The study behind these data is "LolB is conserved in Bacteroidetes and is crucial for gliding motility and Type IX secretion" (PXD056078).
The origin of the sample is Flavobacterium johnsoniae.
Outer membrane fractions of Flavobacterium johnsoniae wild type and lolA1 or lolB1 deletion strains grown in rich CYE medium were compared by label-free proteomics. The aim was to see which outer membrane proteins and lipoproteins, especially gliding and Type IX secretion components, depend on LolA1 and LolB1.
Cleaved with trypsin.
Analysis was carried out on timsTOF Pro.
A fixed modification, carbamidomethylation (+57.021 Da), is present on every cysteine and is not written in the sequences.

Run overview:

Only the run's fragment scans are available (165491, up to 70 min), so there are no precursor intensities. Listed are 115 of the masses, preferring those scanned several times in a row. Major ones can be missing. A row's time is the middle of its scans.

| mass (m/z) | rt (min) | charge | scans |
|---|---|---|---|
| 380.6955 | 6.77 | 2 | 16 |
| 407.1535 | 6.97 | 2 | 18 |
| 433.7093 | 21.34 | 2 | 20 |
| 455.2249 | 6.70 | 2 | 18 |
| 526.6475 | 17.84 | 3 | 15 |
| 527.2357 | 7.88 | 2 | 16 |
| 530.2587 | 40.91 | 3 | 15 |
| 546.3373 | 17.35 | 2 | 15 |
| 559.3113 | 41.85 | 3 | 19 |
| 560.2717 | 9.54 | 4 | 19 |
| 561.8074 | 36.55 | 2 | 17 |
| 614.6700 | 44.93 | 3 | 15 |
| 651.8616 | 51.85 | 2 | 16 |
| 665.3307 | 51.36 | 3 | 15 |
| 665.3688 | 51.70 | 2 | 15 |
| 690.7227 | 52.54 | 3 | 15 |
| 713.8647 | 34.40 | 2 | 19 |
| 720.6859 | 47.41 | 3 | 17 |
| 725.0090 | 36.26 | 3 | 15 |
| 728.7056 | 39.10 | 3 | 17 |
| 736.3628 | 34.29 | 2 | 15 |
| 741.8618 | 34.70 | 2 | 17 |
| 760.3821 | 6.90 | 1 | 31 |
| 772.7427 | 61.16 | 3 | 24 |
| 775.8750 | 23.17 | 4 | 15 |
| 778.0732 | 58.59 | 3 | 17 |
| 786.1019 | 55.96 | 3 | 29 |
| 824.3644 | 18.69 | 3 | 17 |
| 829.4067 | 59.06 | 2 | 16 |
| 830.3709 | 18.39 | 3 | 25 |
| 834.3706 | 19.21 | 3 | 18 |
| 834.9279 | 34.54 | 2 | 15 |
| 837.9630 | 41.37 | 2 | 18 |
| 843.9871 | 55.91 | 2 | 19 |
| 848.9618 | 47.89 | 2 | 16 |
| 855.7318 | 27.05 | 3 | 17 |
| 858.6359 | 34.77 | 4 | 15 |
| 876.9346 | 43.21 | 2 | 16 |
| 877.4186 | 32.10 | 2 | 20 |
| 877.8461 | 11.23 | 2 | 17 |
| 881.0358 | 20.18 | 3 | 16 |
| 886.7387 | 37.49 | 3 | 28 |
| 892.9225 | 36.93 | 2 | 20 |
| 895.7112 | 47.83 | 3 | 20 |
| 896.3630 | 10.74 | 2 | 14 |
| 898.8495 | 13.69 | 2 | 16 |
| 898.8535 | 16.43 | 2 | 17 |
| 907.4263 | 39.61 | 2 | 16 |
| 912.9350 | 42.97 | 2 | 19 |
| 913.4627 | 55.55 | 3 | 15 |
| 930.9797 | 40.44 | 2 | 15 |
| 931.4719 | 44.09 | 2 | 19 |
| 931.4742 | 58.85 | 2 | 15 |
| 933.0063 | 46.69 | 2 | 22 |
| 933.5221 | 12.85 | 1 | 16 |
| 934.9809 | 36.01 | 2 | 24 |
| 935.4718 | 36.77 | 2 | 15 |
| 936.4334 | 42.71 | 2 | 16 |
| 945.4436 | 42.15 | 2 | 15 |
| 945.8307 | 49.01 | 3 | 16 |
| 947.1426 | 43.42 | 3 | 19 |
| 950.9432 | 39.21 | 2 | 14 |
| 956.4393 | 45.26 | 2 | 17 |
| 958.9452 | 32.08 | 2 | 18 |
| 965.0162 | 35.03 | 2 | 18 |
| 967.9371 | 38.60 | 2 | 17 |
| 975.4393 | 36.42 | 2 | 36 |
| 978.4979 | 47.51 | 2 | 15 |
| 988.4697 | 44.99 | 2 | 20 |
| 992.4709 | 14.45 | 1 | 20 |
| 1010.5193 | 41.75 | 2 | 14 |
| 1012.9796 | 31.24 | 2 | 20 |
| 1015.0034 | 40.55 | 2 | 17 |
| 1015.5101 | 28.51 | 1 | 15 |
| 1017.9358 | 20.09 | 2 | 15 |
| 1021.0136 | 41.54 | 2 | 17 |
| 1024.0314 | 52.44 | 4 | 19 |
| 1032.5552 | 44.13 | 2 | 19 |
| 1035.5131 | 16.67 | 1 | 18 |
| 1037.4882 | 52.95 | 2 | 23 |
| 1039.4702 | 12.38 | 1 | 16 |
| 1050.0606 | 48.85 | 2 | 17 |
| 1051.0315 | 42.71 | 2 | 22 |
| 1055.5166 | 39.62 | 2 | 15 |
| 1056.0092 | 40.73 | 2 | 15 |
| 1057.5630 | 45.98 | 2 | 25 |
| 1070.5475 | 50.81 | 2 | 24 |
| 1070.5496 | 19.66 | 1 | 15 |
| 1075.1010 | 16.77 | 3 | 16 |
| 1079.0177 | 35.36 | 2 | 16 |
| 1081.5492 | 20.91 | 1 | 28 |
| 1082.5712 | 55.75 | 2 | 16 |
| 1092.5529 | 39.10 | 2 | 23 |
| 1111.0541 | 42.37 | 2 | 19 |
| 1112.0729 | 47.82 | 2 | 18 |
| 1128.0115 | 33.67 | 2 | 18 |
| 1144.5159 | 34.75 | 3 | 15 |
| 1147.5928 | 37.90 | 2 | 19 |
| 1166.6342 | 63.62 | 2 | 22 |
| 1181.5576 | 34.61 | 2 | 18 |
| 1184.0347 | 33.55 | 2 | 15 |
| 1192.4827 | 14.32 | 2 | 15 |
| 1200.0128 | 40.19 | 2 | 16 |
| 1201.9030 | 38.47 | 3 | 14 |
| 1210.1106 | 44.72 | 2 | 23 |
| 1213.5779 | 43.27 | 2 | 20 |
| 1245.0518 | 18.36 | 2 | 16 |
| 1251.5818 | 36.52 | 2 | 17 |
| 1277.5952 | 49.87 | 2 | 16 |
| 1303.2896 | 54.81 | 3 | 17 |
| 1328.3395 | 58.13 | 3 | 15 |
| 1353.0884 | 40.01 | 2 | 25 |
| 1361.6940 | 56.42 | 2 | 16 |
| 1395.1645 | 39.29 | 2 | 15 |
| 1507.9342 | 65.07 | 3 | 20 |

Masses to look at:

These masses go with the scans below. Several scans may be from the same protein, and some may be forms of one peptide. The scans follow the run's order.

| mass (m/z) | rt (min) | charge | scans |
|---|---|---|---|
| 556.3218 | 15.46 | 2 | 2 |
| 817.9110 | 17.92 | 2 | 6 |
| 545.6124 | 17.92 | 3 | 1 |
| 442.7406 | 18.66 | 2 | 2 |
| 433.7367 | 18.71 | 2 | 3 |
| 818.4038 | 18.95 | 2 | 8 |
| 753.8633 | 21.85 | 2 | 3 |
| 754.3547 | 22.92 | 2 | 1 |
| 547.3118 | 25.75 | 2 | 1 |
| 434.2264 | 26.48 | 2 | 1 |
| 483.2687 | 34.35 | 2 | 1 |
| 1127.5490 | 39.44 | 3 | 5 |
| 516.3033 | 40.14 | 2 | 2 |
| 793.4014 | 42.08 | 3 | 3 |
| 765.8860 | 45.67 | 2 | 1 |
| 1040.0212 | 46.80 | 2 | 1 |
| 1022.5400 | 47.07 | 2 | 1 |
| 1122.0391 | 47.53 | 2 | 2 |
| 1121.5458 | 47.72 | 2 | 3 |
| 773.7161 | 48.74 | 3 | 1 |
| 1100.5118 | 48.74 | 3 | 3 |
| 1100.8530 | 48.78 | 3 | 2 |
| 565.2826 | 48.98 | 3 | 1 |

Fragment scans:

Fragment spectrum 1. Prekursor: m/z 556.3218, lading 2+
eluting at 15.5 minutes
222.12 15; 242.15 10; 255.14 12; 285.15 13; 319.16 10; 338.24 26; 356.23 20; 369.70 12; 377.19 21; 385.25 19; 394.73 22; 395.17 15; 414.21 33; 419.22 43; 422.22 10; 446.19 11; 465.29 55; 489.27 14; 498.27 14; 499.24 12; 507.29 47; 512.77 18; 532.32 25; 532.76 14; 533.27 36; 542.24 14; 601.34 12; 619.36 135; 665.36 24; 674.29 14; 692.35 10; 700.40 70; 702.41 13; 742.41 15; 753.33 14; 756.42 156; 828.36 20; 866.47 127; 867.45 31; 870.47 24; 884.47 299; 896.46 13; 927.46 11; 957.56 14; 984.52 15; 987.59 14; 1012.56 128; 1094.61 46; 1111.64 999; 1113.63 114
Ion assignments: b3 at 356.23; y6-H2O^2 at 369.70; y3 at 385.25; y8-NH3^2 at 498.27; y4 at 532.32; y5-H2O at 601.34; y5 at 619.36; y6 at 756.42; y7-H2O at 866.47; y7-NH3 at 867.45; y7 at 884.47; y8 at 1012.56; precursor at 1111.64
Assignment: VKQHSFLPR - firm, 99%
Protein: TonB-dependent siderophore receptor (Fjoh_4039, A5FCM0)

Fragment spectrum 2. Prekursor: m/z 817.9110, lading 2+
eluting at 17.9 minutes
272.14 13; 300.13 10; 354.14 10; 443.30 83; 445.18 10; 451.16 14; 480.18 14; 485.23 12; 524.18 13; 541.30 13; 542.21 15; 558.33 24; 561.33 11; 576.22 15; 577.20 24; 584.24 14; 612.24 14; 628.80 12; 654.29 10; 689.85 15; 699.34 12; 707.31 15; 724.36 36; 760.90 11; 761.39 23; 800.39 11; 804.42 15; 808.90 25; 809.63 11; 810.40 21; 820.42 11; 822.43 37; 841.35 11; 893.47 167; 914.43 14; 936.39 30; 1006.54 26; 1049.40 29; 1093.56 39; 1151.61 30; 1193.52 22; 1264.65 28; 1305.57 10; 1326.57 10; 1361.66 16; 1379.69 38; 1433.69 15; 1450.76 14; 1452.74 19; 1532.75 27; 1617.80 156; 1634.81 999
Ion assignments: b4-NH3 at 354.14; y4 at 443.30; y5-NH3 at 541.30; y5 at 558.33; b7-NH3 at 612.24; y13^2 at 689.85; y15^2 at 760.90; y7-H2O at 804.42; precursor-H2O^2 at 808.90; y7 at 822.43; y8 at 893.47; b10 at 914.43; y9 at 1006.54; y12 at 1264.65; y13-NH3 at 1361.66; precursor at 1634.81
Assignment: NAANNGSIATYDPAKK - firm, 99%
Protein: TonB-dependent siderophore receptor (Fjoh_4039, A5FCM0)

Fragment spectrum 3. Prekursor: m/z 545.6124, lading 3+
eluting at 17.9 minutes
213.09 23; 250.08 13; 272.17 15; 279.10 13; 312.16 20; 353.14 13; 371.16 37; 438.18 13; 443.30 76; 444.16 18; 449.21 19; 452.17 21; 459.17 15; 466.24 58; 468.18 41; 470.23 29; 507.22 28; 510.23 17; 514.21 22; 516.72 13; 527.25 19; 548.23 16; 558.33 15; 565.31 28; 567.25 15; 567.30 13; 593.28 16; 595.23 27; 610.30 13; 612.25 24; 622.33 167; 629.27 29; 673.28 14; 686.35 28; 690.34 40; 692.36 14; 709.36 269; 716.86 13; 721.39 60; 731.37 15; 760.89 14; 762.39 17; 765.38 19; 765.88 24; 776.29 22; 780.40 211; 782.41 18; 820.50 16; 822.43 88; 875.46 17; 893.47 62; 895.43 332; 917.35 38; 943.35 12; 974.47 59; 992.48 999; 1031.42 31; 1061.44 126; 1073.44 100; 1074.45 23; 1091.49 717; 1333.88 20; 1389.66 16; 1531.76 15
Same neutral mass as scan 2, in a different charge state and at about the same time. Recurring here: scan 2's y4, y5, y7, y8 and y15^2.
Ion assignments: b4 at 371.16; y4 at 443.30; b5-NH3 at 468.18; y5 at 558.33; y11-NH3^2 at 567.30; b7-NH3 at 612.25; b7 at 629.27; y14-NH3^2 at 716.86; y6 at 721.39; y15^2 at 760.89; y7 at 822.43; y8-H2O at 875.46; y8 at 893.47
Assignment: NAANNGSIATYDPAKK - good, 90%
Protein: TonB-dependent siderophore receptor (Fjoh_4039, A5FCM0)
Further peaks fit a co-eluting peptide: VPDASGVYQR, charge 2, m/z 546.28; its peaks: b3 at 312.16; y3 at 466.24; b5 at 470.23; b6 at 527.25; y4 at 565.31; y5 at 622.33; y6 at 709.36; y7 at 780.40; y8 at 895.43; y9 at 992.48

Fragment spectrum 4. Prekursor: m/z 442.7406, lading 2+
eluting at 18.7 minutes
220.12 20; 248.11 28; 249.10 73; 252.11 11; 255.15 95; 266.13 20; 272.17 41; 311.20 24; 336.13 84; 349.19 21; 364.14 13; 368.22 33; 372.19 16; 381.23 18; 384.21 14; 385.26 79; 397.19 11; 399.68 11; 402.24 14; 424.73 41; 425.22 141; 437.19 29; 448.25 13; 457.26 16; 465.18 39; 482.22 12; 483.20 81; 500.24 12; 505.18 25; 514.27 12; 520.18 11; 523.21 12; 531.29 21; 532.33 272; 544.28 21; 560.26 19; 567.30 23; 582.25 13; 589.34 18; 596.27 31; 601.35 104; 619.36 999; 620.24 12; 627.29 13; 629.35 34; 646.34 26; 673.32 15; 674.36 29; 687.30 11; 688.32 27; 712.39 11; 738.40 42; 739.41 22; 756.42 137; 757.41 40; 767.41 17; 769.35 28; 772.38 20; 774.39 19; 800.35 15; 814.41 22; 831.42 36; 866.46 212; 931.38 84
Against scan 1, this peptide measures about 227.16 Da lighter. Shared peaks include scan 1's y3, y4, y5 and y6.
Ion assignments: b2-NH3 at 249.10; y2-NH3 at 255.15; b2 at 266.13; y2 at 272.17; b3-NH3 at 336.13; y3 at 385.26; b4-H2O at 482.22; b4-NH3 at 483.20; y4 at 532.33; y5-H2O at 601.35; y5 at 619.36; y6 at 756.42
Assignment: QHSFLPR - firm, 99%
Protein: TonB-dependent siderophore receptor (Fjoh_4039, A5FCM0)

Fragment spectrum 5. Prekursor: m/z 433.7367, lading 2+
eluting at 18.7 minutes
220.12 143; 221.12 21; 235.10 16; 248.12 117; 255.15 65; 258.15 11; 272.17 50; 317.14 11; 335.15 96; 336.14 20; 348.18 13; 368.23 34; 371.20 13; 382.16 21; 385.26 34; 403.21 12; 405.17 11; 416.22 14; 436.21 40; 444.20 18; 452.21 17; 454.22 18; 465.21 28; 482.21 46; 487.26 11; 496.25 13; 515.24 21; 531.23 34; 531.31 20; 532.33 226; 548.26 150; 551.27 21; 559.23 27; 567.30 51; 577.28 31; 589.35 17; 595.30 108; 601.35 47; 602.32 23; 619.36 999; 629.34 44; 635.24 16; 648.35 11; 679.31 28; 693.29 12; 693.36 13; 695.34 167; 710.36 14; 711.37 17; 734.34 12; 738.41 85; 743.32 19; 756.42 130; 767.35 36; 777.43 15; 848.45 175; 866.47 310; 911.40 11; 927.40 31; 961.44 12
Ion assignments: -
Assignment: no peptide assigned

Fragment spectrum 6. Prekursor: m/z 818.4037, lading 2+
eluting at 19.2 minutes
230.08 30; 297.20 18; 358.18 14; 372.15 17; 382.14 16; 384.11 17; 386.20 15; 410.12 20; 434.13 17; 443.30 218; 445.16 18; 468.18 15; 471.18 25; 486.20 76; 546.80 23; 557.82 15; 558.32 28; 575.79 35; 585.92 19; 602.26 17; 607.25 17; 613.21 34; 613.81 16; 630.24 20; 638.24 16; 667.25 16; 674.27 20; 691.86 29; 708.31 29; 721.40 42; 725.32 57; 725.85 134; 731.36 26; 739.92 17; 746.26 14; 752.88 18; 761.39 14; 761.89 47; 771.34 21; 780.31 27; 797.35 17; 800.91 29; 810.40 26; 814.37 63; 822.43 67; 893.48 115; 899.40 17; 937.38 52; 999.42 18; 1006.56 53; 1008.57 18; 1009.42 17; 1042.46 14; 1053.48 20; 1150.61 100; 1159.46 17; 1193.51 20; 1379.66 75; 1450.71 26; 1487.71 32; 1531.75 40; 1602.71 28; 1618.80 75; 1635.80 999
Relative to scan 3, this peptide measures about 0.98 Da heavier. The peaks in common include scan 3's y4, y5, y6, y7 and y8. Moved by the same mass, divided by the ion's charge: that scan's b7 to 630.24, y15^2 to 761.39.
Ion assignments: AANN(+0.98) internal at 372.15; y4 at 443.30; b5-H2O at 468.18; b5 at 486.20; y5 at 558.32; a7 at 602.26; b7-NH3 at 613.21; b7 at 630.24; y6 at 721.40; b8-H2O at 725.32; y14^2 at 725.85; y15^2 at 761.39; b9-NH3 at 797.35; b9 at 814.37; y7 at 822.43; y8 at 893.48; y9 at 1006.56; y11 at 1150.61; b12 at 1193.51; y13 at 1379.66; y14 at 1450.71; precursor at 1635.80
Assignment: NAANN(+0.98)GSIATYDPAKK - tentative, 55%; or NAAN(+0.98)NGSIATYDPAKK - tentative, 40%
Protein: TonB-dependent siderophore receptor (Fjoh_4039, A5FCM0)

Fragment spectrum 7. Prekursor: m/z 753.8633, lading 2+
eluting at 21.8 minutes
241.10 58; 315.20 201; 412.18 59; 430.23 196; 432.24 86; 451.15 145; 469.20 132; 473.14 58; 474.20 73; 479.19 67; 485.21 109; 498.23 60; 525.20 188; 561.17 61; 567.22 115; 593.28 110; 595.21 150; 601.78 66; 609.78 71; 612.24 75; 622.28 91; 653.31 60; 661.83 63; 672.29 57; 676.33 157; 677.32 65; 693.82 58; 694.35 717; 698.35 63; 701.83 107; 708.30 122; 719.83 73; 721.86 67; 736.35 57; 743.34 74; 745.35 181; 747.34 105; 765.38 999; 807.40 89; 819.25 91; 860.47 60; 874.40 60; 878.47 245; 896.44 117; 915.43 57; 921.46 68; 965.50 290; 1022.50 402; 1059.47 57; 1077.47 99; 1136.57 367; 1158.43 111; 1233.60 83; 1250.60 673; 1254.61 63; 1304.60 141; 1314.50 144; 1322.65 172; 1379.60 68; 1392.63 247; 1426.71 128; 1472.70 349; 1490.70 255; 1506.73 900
Compared with scan 2, this peptide measures about 128.10 Da lighter. Moved by the same mass: that scan's y4 to 315.20 (y3 here), y5 to 430.23 (y4 here), y7 to 694.35 (y6 here), y8 to 765.38 (y7 here), y12 to 1136.57 (y11 here).
Ion assignments: y3 at 315.20; y4 at 430.23; b5 at 485.21; b6-NH3 at 525.20; y5 at 593.28; b7-NH3 at 612.24; y6-H2O at 676.33; y6-NH3 at 677.32; y6 at 694.35; precursor-NH3^2 at 745.35; y7 at 765.38; y8 at 878.47; b10-H2O at 896.44; y9 at 965.50; y10 at 1022.50; b11-H2O at 1059.47; y11 at 1136.57; y12-NH3 at 1233.60; y12 at 1250.60; y13-NH3 at 1304.60; precursor at 1506.73
Assignment: NAANNGSIATYDPAK - firm, 99%
Protein: TonB-dependent siderophore receptor (Fjoh_4039, A5FCM0)

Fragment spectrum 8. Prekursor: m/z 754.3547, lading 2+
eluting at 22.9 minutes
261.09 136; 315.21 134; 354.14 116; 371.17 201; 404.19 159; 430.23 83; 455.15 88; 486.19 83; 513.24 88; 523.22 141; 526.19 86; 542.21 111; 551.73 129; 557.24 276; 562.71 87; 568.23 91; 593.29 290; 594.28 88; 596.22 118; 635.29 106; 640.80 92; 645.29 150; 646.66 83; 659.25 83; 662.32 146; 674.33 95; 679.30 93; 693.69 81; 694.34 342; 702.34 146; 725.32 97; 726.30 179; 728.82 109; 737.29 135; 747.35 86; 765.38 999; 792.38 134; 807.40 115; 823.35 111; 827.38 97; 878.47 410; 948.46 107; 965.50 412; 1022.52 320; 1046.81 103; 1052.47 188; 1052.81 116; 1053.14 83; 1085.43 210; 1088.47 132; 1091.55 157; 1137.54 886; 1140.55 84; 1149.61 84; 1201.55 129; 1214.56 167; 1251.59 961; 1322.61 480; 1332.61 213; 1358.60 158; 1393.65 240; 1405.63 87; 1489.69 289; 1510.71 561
Against scan 7, the neutral mass is about 0.98 Da heavier. The peaks in common include scan 7's y3, y4, y5, y6, y7, y8, y9 and y10. Moved by the same mass: scan 7's b5 to 486.19, y11 to 1137.54, y12 to 1251.59.
Ion assignments: y3 at 315.21; b4-NH3 at 354.14; b4 at 371.17; y4 at 430.23; b5 at 486.19; b6-NH3 at 526.19; y5 at 593.29; y6 at 694.34; b8-H2O at 725.32; b8-NH3 at 726.30; y7 at 765.38; y8 at 878.47; y9-NH3 at 948.46; y9 at 965.50; y10 at 1022.52; y11 at 1137.54; y12 at 1251.59; y13 at 1322.61; y14 at 1393.65
Assignment: NAANN(+0.98)GSIATYDPAK - firm, 99%
Protein: TonB-dependent siderophore receptor (Fjoh_4039, A5FCM0)

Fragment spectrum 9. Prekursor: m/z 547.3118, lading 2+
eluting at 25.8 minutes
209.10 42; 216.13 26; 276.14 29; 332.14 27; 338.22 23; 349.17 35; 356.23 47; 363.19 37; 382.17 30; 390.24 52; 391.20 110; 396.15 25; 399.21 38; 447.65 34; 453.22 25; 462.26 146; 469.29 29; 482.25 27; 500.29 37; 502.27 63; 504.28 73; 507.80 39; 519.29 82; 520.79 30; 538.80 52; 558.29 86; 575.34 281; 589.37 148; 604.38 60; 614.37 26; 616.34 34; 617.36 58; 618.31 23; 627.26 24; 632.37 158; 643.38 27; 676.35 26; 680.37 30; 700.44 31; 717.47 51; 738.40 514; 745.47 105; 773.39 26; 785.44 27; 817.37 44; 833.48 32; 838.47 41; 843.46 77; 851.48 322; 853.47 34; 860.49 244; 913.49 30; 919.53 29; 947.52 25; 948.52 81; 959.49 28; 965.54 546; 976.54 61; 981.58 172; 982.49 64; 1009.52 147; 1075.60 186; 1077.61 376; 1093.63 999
Ion assignments: y2-H2O at 216.13; y3-NH3 at 332.14; b3-H2O at 338.22; y3 at 349.17; b3 at 356.23; LYL internal at 390.24; NLY internal at 391.20; y4 at 462.26; b4-NH3 at 502.27; NLYL internal at 504.28; b4 at 519.29; precursor-NH3^2 at 538.80; y5 at 575.34; a5 at 604.38; b5-H2O at 614.37; b5 at 632.37; y6 at 738.40; b6 at 745.47; y7-H2O at 833.48; b7-NH3 at 843.46; y7 at 851.48; b7 at 860.49; b8 at 947.52; y8-NH3 at 948.52; y8 at 965.54
Assignment: KNLYLLDSK - good, 90%
Protein: TonB-dependent siderophore receptor (Fjoh_4039, A5FCM0)

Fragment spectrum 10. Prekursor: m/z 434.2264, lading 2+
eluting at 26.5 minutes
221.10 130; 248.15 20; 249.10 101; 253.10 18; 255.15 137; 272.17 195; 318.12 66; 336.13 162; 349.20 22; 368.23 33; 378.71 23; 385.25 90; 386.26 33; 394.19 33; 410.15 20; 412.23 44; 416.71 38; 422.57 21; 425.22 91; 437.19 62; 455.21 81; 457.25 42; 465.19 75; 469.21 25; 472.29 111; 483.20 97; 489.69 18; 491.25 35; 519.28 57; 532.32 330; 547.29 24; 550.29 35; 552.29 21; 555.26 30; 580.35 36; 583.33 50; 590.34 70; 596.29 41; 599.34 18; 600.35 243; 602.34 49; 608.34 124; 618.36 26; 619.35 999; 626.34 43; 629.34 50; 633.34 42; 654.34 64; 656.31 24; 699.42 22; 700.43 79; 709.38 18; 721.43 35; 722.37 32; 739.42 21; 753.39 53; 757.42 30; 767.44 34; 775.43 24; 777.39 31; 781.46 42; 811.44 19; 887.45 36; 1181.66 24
Compared with scan 4, the neutral mass is about 17.03 Da lighter. Shared peaks include that scan's y2, y3, y4 and y5. Moved by the same mass: scan 4's b2 to 249.10.
Ion assignments: a2 at 221.10; b2 at 249.10; y2-NH3 at 255.15; y2 at 272.17; b3-H2O at 318.12; b3 at 336.13; y3-NH3 at 368.23; y6^2 at 378.71; y3 at 385.25; precursor-H2O^2 at 425.22; b4-H2O at 465.19; b4 at 483.20; y4 at 532.32; b5 at 596.29; y5 at 619.35
Assignment: (-17.03)-QHSFLPR - firm, 99%
Protein: TonB-dependent siderophore receptor (Fjoh_4039, A5FCM0)

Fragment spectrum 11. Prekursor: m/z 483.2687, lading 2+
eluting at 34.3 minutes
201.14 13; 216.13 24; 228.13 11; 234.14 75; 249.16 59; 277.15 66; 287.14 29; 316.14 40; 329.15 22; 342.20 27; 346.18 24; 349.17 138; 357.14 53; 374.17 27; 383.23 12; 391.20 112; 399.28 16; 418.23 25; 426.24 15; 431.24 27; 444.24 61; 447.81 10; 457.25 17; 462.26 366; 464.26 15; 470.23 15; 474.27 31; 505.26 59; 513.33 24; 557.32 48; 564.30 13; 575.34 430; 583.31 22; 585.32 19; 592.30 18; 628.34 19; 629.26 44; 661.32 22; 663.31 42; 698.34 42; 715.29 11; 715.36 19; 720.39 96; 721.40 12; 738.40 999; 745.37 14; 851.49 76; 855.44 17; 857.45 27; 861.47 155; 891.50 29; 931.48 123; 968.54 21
Compared with scan 9, this peptide measures about 128.09 Da lighter. Recurring here: that scan's y3, y4, y5, y6 and y7. Shifted by that mass: that scan's b4 to 391.20 (b3 here).
Ion assignments: y2-H2O at 216.13; b2 at 228.13; y2 at 234.14; LY-CO internal at 249.16; LY internal at 277.15; LLD internal at 342.20; y3 at 349.17; b3-NH3 at 374.17; b3 at 391.20; y7^2 at 426.24; y4-H2O at 444.24; y4 at 462.26; precursor-H2O^2 at 474.27; YLLD internal at 505.26; y5 at 575.34; b6-NH3 at 715.36; y6-H2O at 720.39; y6 at 738.40; y7 at 851.49
Assignment: NLYLLDSK - firm, 99%
Protein: TonB-dependent siderophore receptor (Fjoh_4039, A5FCM0)

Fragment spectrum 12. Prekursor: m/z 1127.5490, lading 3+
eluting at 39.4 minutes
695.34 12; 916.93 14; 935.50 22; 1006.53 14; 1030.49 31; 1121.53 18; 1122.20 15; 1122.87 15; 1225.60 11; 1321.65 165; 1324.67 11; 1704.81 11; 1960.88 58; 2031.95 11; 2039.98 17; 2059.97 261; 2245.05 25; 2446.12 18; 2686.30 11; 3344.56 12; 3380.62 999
Ion assignments: y6 at 695.34; b17^2 at 916.93; b9 at 935.50; b10 at 1006.53; b19^2 at 1030.49; precursor-H2O^3 at 1121.53; y13 at 1321.65; b18 at 1960.88; y19 at 2039.98; b19 at 2059.97; y23 at 2446.12; b26 at 2686.30; precursor at 3380.62
Assignment: TGALDHNLIAGYDYAQEQVPSGGSQLQATGYR - tentative, 60%; or another sequence or form - tentative, 40%
Protein: TonB-dependent siderophore receptor (Fjoh_4039, A5FCM0), if the peptide is right

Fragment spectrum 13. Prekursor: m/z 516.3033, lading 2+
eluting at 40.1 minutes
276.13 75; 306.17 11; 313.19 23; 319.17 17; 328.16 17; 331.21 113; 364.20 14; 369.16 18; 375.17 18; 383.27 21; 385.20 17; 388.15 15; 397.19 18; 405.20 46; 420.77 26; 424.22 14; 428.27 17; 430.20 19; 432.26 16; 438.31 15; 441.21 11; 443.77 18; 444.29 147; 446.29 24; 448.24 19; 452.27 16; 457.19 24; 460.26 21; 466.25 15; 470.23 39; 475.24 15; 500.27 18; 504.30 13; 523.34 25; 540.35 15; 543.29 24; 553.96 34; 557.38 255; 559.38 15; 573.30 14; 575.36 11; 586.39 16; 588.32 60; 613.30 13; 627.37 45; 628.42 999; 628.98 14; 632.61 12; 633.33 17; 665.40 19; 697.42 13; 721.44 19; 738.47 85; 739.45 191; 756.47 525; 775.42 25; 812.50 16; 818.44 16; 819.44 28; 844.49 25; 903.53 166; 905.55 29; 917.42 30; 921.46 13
Ion assignments: b3 at 276.13; QAL internal at 313.19; y3 at 331.21; LIGV internal at 383.27; y8-NH3^2 at 443.77; y4 at 444.29; y8^2 at 452.27; b5 at 475.24; y5-NH3 at 540.35; y5 at 557.38; b6 at 588.32; y6 at 628.42; y7-NH3 at 739.45; y7 at 756.47; y8 at 903.53
Assignment: GAFQALIGVR - firm, 99%
Protein: TonB-dependent siderophore receptor (Fjoh_4039, A5FCM0)

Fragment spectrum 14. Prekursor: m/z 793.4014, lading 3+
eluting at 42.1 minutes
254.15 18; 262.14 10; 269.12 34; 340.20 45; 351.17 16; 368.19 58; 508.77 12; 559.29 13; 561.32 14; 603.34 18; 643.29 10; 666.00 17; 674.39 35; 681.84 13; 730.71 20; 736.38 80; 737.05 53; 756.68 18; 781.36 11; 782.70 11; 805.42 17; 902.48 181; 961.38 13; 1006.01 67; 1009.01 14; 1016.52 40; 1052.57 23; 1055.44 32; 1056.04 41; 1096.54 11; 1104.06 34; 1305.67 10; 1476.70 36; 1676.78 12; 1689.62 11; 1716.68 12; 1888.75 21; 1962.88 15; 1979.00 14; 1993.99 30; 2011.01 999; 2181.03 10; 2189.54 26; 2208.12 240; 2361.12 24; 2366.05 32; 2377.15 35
Ion assignments: b3 at 269.12; a4 at 340.20; b4-NH3 at 351.17; b4 at 368.19; y9^2 at 508.77; y10^2 at 559.29; y5 at 603.34; PMASQQ internal at 643.29; y6 at 674.39; b13^2 at 681.84; y20^3 at 736.38; y7 at 805.42; y8 at 902.48; y18^2 at 1006.01; y9 at 1016.52; y20^2 at 1104.06; b14 at 1476.70; y18-NH3 at 1993.99; y18 at 2011.01
Assignment: GNPVPNVAHFDLTNPMASQQLK - good, 90%
Protein: TonB-dependent siderophore receptor (Fjoh_4039, A5FCM0)

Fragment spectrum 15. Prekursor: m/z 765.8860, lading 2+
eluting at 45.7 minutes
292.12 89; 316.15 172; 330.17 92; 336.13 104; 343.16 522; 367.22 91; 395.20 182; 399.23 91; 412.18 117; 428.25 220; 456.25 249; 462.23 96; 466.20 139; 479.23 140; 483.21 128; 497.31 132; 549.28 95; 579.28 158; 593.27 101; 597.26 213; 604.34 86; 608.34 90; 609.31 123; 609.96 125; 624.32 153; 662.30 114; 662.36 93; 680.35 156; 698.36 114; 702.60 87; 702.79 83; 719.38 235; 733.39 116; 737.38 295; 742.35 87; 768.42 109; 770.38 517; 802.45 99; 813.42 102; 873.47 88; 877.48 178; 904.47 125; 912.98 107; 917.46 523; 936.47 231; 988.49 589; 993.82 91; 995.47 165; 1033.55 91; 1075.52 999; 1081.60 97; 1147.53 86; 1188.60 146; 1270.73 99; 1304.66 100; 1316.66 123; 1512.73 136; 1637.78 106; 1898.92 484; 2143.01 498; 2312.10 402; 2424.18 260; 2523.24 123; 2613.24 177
Ion assignments: b3 at 343.16; a4 at 428.25; b4 at 456.25; y6 at 770.38; y7 at 917.46; y8 at 988.49; y9 at 1075.52; y10 at 1188.60
Assignment: IDNLSAFFNYQAK - good, 90%
Protein: TonB-dependent siderophore receptor (Fjoh_4039, A5FCM0)

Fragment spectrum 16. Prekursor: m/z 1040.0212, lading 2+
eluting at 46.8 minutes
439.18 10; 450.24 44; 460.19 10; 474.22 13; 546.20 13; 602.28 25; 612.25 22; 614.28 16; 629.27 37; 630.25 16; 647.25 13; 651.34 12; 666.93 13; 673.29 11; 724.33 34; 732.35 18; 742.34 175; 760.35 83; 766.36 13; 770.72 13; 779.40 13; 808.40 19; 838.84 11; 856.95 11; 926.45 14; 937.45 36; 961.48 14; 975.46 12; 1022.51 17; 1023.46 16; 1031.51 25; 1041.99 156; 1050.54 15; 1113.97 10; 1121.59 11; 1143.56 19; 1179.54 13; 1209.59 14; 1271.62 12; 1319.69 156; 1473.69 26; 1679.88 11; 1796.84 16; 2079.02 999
Ion assignments: y3 at 450.24; b8-H2O at 629.27; b8 at 647.25; y11-H2O^2 at 651.34; a9 at 732.35; b9-H2O at 742.34; b9 at 760.35; y6 at 808.40; y7 at 937.45; precursor-NH3^2 at 1031.51; y8 at 1050.54; y9 at 1121.59; b14 at 1271.62; y11 at 1319.69; precursor at 2079.02
Assignment: ASAGDGSTIPTAIEMQVFQR - good, 90%
Protein: TonB-dependent siderophore receptor (Fjoh_4039, A5FCM0)

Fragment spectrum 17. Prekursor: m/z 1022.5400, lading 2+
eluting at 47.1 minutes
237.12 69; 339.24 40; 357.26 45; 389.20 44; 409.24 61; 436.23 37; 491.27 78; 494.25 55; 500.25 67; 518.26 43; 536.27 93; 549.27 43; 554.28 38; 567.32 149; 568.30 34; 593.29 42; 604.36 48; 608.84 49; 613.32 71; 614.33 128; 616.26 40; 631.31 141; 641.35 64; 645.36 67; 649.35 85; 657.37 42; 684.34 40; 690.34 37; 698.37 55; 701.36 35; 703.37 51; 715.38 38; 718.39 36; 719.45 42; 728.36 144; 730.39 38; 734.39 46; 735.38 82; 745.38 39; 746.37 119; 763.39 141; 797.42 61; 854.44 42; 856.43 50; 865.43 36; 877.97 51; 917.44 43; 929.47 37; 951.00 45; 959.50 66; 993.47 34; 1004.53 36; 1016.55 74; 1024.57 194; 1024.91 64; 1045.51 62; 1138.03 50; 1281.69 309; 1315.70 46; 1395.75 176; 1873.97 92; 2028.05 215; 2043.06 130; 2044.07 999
Ion assignments: y3 at 409.24; b5-H2O at 518.26; b5 at 536.27; y5 at 567.32; y11^2 at 641.35; b6 at 649.35; y12^2 at 698.37; PNINLY internal at 715.38; y6 at 730.39; b7-H2O at 745.38; b7-NH3 at 746.37; b7 at 763.39; y15-H2O^2 at 877.97; y11 at 1281.69; y12 at 1395.75; y16 at 1873.97; precursor at 2044.07
Assignment: GLTYTLNPNINLYGTYVK - good, 90%
Protein: TonB-dependent siderophore receptor (Fjoh_4039, A5FCM0)

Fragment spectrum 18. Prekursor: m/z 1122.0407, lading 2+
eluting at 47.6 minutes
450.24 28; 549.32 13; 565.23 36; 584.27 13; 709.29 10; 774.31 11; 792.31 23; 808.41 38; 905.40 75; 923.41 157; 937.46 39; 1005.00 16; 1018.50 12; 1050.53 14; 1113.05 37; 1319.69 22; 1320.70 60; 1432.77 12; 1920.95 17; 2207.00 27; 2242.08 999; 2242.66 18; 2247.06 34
Ion assignments: y3 at 450.24; y4 at 549.32; b6 at 565.23; b8 at 709.29; b9-H2O at 792.31; y6 at 808.41; b10-H2O at 905.40; b10 at 923.41; y7 at 937.46; y8 at 1050.53; precursor-NH3^2 at 1113.05; y11 at 1319.69; y11 13C at 1320.70; y12 at 1432.77; y18 at 1920.95; precursor at 2242.08
Assignment: YASAGDGSTIPTAIEMQVFQR as its M+1 isotope - good, 90%
Protein: TonB-dependent siderophore receptor (Fjoh_4039, A5FCM0)

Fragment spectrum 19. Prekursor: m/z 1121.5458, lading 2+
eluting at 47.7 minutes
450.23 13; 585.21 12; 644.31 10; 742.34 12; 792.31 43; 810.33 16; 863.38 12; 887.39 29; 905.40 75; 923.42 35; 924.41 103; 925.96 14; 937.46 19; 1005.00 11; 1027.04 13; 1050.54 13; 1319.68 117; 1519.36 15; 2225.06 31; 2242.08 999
Relative to scan 16, the neutral mass is about 163.05 Da heavier. The peaks in common include scan 16's y7, y8 and y11.
Ion assignments: b9-H2O at 792.31; b9 at 810.33; b10-H2O at 905.40; b10 at 923.42; y7 at 937.46; y8 at 1050.54; y11 at 1319.68; precursor at 2242.08
Assignment: YASAGDGSTIPTAIEMQVFQR - tentative, 60%; or another sequence or form - tentative, 40%
Protein: TonB-dependent siderophore receptor (Fjoh_4039, A5FCM0), if the peptide is right

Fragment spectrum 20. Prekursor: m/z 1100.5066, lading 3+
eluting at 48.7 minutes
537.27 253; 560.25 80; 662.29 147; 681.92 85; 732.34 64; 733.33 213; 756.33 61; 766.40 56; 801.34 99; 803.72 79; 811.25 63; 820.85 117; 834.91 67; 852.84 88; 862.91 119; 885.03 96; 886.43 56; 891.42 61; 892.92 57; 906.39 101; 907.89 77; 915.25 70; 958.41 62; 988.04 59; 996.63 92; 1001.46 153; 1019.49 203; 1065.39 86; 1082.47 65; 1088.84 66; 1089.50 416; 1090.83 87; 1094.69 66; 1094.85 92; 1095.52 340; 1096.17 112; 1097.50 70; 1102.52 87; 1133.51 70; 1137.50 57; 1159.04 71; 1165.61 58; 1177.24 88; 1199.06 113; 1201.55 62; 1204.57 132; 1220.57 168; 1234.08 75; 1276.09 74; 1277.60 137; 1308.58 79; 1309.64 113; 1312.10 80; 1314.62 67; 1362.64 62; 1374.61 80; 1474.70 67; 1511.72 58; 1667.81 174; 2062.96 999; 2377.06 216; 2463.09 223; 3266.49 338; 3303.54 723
Ion assignments: y5 at 537.27; b5 at 560.25; b7 at 732.34; b8-H2O at 801.34; b9 at 906.39; b10-H2O at 1001.46; b10 at 1019.49; b11-NH3 at 1089.50; b12 at 1220.57; y24-NH3 at 2463.09
Assignment: GYNPQTASSLSNPNAGGPFDPLESNM(+15.99)VEFGGK as its M+1 isotope - speculative, 10%; or GYNPQTASSLSNPNAGGP(+15.99)FDPLESNMVEFGGK as its M+1 isotope - speculative, 10%; or GYNPQTASSLSNPNAGGPFDP(+15.99)LESNMVEFGGK as its M+1 isotope - speculative, 10%; or GYNPQTASSLSNP(+15.99)NAGGPFDPLESNMVEFGGK as its M+1 isotope - speculative, 10%; or another sequence or form - tentative, 60%
Protein: TonB-dependent siderophore receptor (Fjoh_4039, A5FCM0), if the peptide is right

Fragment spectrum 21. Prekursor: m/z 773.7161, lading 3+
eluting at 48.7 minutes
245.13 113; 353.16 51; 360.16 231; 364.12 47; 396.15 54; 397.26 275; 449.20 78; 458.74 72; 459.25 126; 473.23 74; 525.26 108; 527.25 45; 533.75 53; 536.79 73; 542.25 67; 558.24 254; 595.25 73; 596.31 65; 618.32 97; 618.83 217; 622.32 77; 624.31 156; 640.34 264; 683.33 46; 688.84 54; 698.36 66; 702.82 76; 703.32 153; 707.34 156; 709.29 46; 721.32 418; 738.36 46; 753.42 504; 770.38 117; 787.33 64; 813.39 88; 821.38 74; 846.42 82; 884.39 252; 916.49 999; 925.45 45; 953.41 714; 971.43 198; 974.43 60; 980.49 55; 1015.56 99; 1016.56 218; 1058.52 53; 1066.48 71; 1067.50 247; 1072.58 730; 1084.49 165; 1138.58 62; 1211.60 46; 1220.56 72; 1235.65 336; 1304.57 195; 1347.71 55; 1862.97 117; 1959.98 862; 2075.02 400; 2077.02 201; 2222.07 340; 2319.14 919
Ion assignments: b2 at 245.13; b3 at 360.16; y3 at 397.26; y7^2 at 458.74; YYSL internal at 527.25; y9^2 at 536.79; b5 at 558.24; y10^2 at 618.32; y5-H2O at 622.32; y5 at 640.34; b6-H2O at 703.32; b6 at 721.32; y6 at 753.42; b7 at 884.39; y7 at 916.49; b8-H2O at 953.41; b8 at 971.43; y16^2 at 980.49; y8 at 1015.56; b9-H2O at 1066.48; y9 at 1072.58; b9 at 1084.49; y10 at 1235.65; b11 at 1304.57; y16 at 1959.98; y17 at 2075.02; y18 at 2222.07; precursor at 2319.14
Assignment: PFDPTYYSLYGVYLQDHIK - firm, 99%
Protein: TonB-dependent siderophore receptor (Fjoh_4039, A5FCM0)

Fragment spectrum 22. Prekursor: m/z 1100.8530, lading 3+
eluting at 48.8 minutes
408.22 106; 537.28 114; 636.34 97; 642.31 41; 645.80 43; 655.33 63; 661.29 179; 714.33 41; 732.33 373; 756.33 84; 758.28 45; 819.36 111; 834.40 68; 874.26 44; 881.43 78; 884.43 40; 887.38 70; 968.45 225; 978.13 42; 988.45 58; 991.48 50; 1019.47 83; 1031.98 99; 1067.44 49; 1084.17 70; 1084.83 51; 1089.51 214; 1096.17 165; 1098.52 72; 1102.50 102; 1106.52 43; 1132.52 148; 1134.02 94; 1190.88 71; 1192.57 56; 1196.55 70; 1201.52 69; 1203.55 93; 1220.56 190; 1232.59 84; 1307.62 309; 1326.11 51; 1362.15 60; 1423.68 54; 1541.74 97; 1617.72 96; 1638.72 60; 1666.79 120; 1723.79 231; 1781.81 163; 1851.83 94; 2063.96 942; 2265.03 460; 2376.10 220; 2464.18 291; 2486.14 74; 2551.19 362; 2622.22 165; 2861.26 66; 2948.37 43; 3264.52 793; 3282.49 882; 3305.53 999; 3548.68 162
Ion assignments: y4 at 408.22; y5 at 537.28; y6 at 636.34; y12-NH3^2 at 645.80; b6 at 661.29; b7-H2O at 714.33; b7 at 732.33; b8 at 819.36; y8 at 881.43; y9 at 968.45; a10 at 991.48; b10 at 1019.47; b11 at 1106.52; y11-H2O at 1192.57; b12 at 1220.56; y12 at 1307.62; y15 at 1666.79; y16 at 1723.79; y18 at 1851.83; y23-NH3 at 2376.10
Assignment: GYNPQTASSLSNP(+15.99)NAGGPFDPLESNMVEFGGK as its M+2 isotope - good, 90%
Protein: TonB-dependent siderophore receptor (Fjoh_4039, A5FCM0)

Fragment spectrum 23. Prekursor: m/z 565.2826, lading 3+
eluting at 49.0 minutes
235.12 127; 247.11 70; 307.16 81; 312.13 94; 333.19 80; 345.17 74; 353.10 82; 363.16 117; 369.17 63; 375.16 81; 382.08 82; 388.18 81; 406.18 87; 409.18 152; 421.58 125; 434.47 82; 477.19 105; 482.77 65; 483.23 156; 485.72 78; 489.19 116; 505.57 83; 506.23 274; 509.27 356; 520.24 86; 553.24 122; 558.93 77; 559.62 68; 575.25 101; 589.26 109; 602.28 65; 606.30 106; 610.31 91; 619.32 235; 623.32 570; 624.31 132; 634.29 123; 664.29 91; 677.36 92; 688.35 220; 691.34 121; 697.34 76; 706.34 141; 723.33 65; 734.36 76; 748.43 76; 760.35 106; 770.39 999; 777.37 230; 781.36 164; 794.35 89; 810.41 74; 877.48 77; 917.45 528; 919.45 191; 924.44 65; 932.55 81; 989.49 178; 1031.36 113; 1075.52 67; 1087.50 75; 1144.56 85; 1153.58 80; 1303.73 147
Against scan 15, this peptide measures about 163.07 Da heavier. Shared peaks include that scan's y6, y7 and y9. Shifted by that mass: that scan's b4 to 619.32 (b5 here).
Ion assignments: YQA internal at 363.16; FFN internal at 409.18; b4-NH3 at 489.19; y4 at 509.27; FNYQ internal at 553.24; b5-NH3 at 602.28; y5-NH3 at 606.30; b5 at 619.32; y5 at 623.32; b6 at 706.34; b7-NH3 at 760.35; y6 at 770.39; b7 at 777.37; y7 at 917.45; b8 at 924.44; y9 at 1075.52
Assignment: YIDNLSAFFNYQAK - good, 90%
Protein: TonB-dependent siderophore receptor (Fjoh_4039, A5FCM0)

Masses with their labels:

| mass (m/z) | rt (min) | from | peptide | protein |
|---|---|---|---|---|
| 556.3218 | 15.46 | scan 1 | VKQHSFLPR | TonB-dependent siderophore receptor (A5FCM0) |
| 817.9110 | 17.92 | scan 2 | NAANNGSIATYDPAKK | TonB-dependent siderophore receptor (A5FCM0) |
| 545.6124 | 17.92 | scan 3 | NAANNGSIATYDPAKK | TonB-dependent siderophore receptor (A5FCM0) |
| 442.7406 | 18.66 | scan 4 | QHSFLPR | TonB-dependent siderophore receptor (A5FCM0) |
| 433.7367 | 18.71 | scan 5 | not assigned | - |
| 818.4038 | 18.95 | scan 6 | NAANN(+0.98)GSIATYDPAKK (site uncertain) | TonB-dependent siderophore receptor (A5FCM0) |
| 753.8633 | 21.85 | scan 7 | NAANNGSIATYDPAK | TonB-dependent siderophore receptor (A5FCM0) |
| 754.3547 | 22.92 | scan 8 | NAANN(+0.98)GSIATYDPAK | TonB-dependent siderophore receptor (A5FCM0) |
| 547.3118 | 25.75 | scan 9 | KNLYLLDSK | TonB-dependent siderophore receptor (A5FCM0) |
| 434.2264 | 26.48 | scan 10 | (-17.03)-QHSFLPR | TonB-dependent siderophore receptor (A5FCM0) |
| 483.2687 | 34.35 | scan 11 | NLYLLDSK | TonB-dependent siderophore receptor (A5FCM0) |
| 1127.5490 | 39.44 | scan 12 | TGALDHNLIAGYDYAQEQVPSGGSQLQATGYR (uncertain) | TonB-dependent siderophore receptor (A5FCM0), if the peptide is right |
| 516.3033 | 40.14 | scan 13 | GAFQALIGVR | TonB-dependent siderophore receptor (A5FCM0) |
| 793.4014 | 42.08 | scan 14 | GNPVPNVAHFDLTNPMASQQLK | TonB-dependent siderophore receptor (A5FCM0) |
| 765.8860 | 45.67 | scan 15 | IDNLSAFFNYQAK | TonB-dependent siderophore receptor (A5FCM0) |
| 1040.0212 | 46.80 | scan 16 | ASAGDGSTIPTAIEMQVFQR | TonB-dependent siderophore receptor (A5FCM0) |
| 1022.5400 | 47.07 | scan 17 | GLTYTLNPNINLYGTYVK | TonB-dependent siderophore receptor (A5FCM0) |
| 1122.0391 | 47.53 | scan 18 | YASAGDGSTIPTAIEMQVFQR as its M+1 isotope | TonB-dependent siderophore receptor (A5FCM0) |
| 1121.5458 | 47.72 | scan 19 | YASAGDGSTIPTAIEMQVFQR (uncertain) | TonB-dependent siderophore receptor (A5FCM0), if the peptide is right |
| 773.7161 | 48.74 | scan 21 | PFDPTYYSLYGVYLQDHIK | TonB-dependent siderophore receptor (A5FCM0) |
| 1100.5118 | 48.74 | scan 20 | GYNPQTASSLSNPNAGGPFDPLESNM(+15.99)VEFGGK as its M+1 isotope (only a guess) | TonB-dependent siderophore receptor (A5FCM0), if the peptide is right |
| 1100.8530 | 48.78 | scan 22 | GYNPQTASSLSNP(+15.99)NAGGPFDPLESNMVEFGGK as its M+2 isotope | TonB-dependent siderophore receptor (A5FCM0) |
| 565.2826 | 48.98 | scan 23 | YIDNLSAFFNYQAK | TonB-dependent siderophore receptor (A5FCM0) |

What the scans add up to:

- Scans 1, 2, 3, 4, 6, 7, 8, 9, 10, 11, 13, 14, 15, 16, 17, 18, 21, 22 and 23: 15 peptides of TonB-dependent siderophore receptor (Fjoh_4039, A5FCM0). These scans cover residues 394-414, 419-432, 465-510, 521-539, 541-550, 568-576 and 578-627 of its 814 residues. Scans 12, 19 and 20 may belong here too.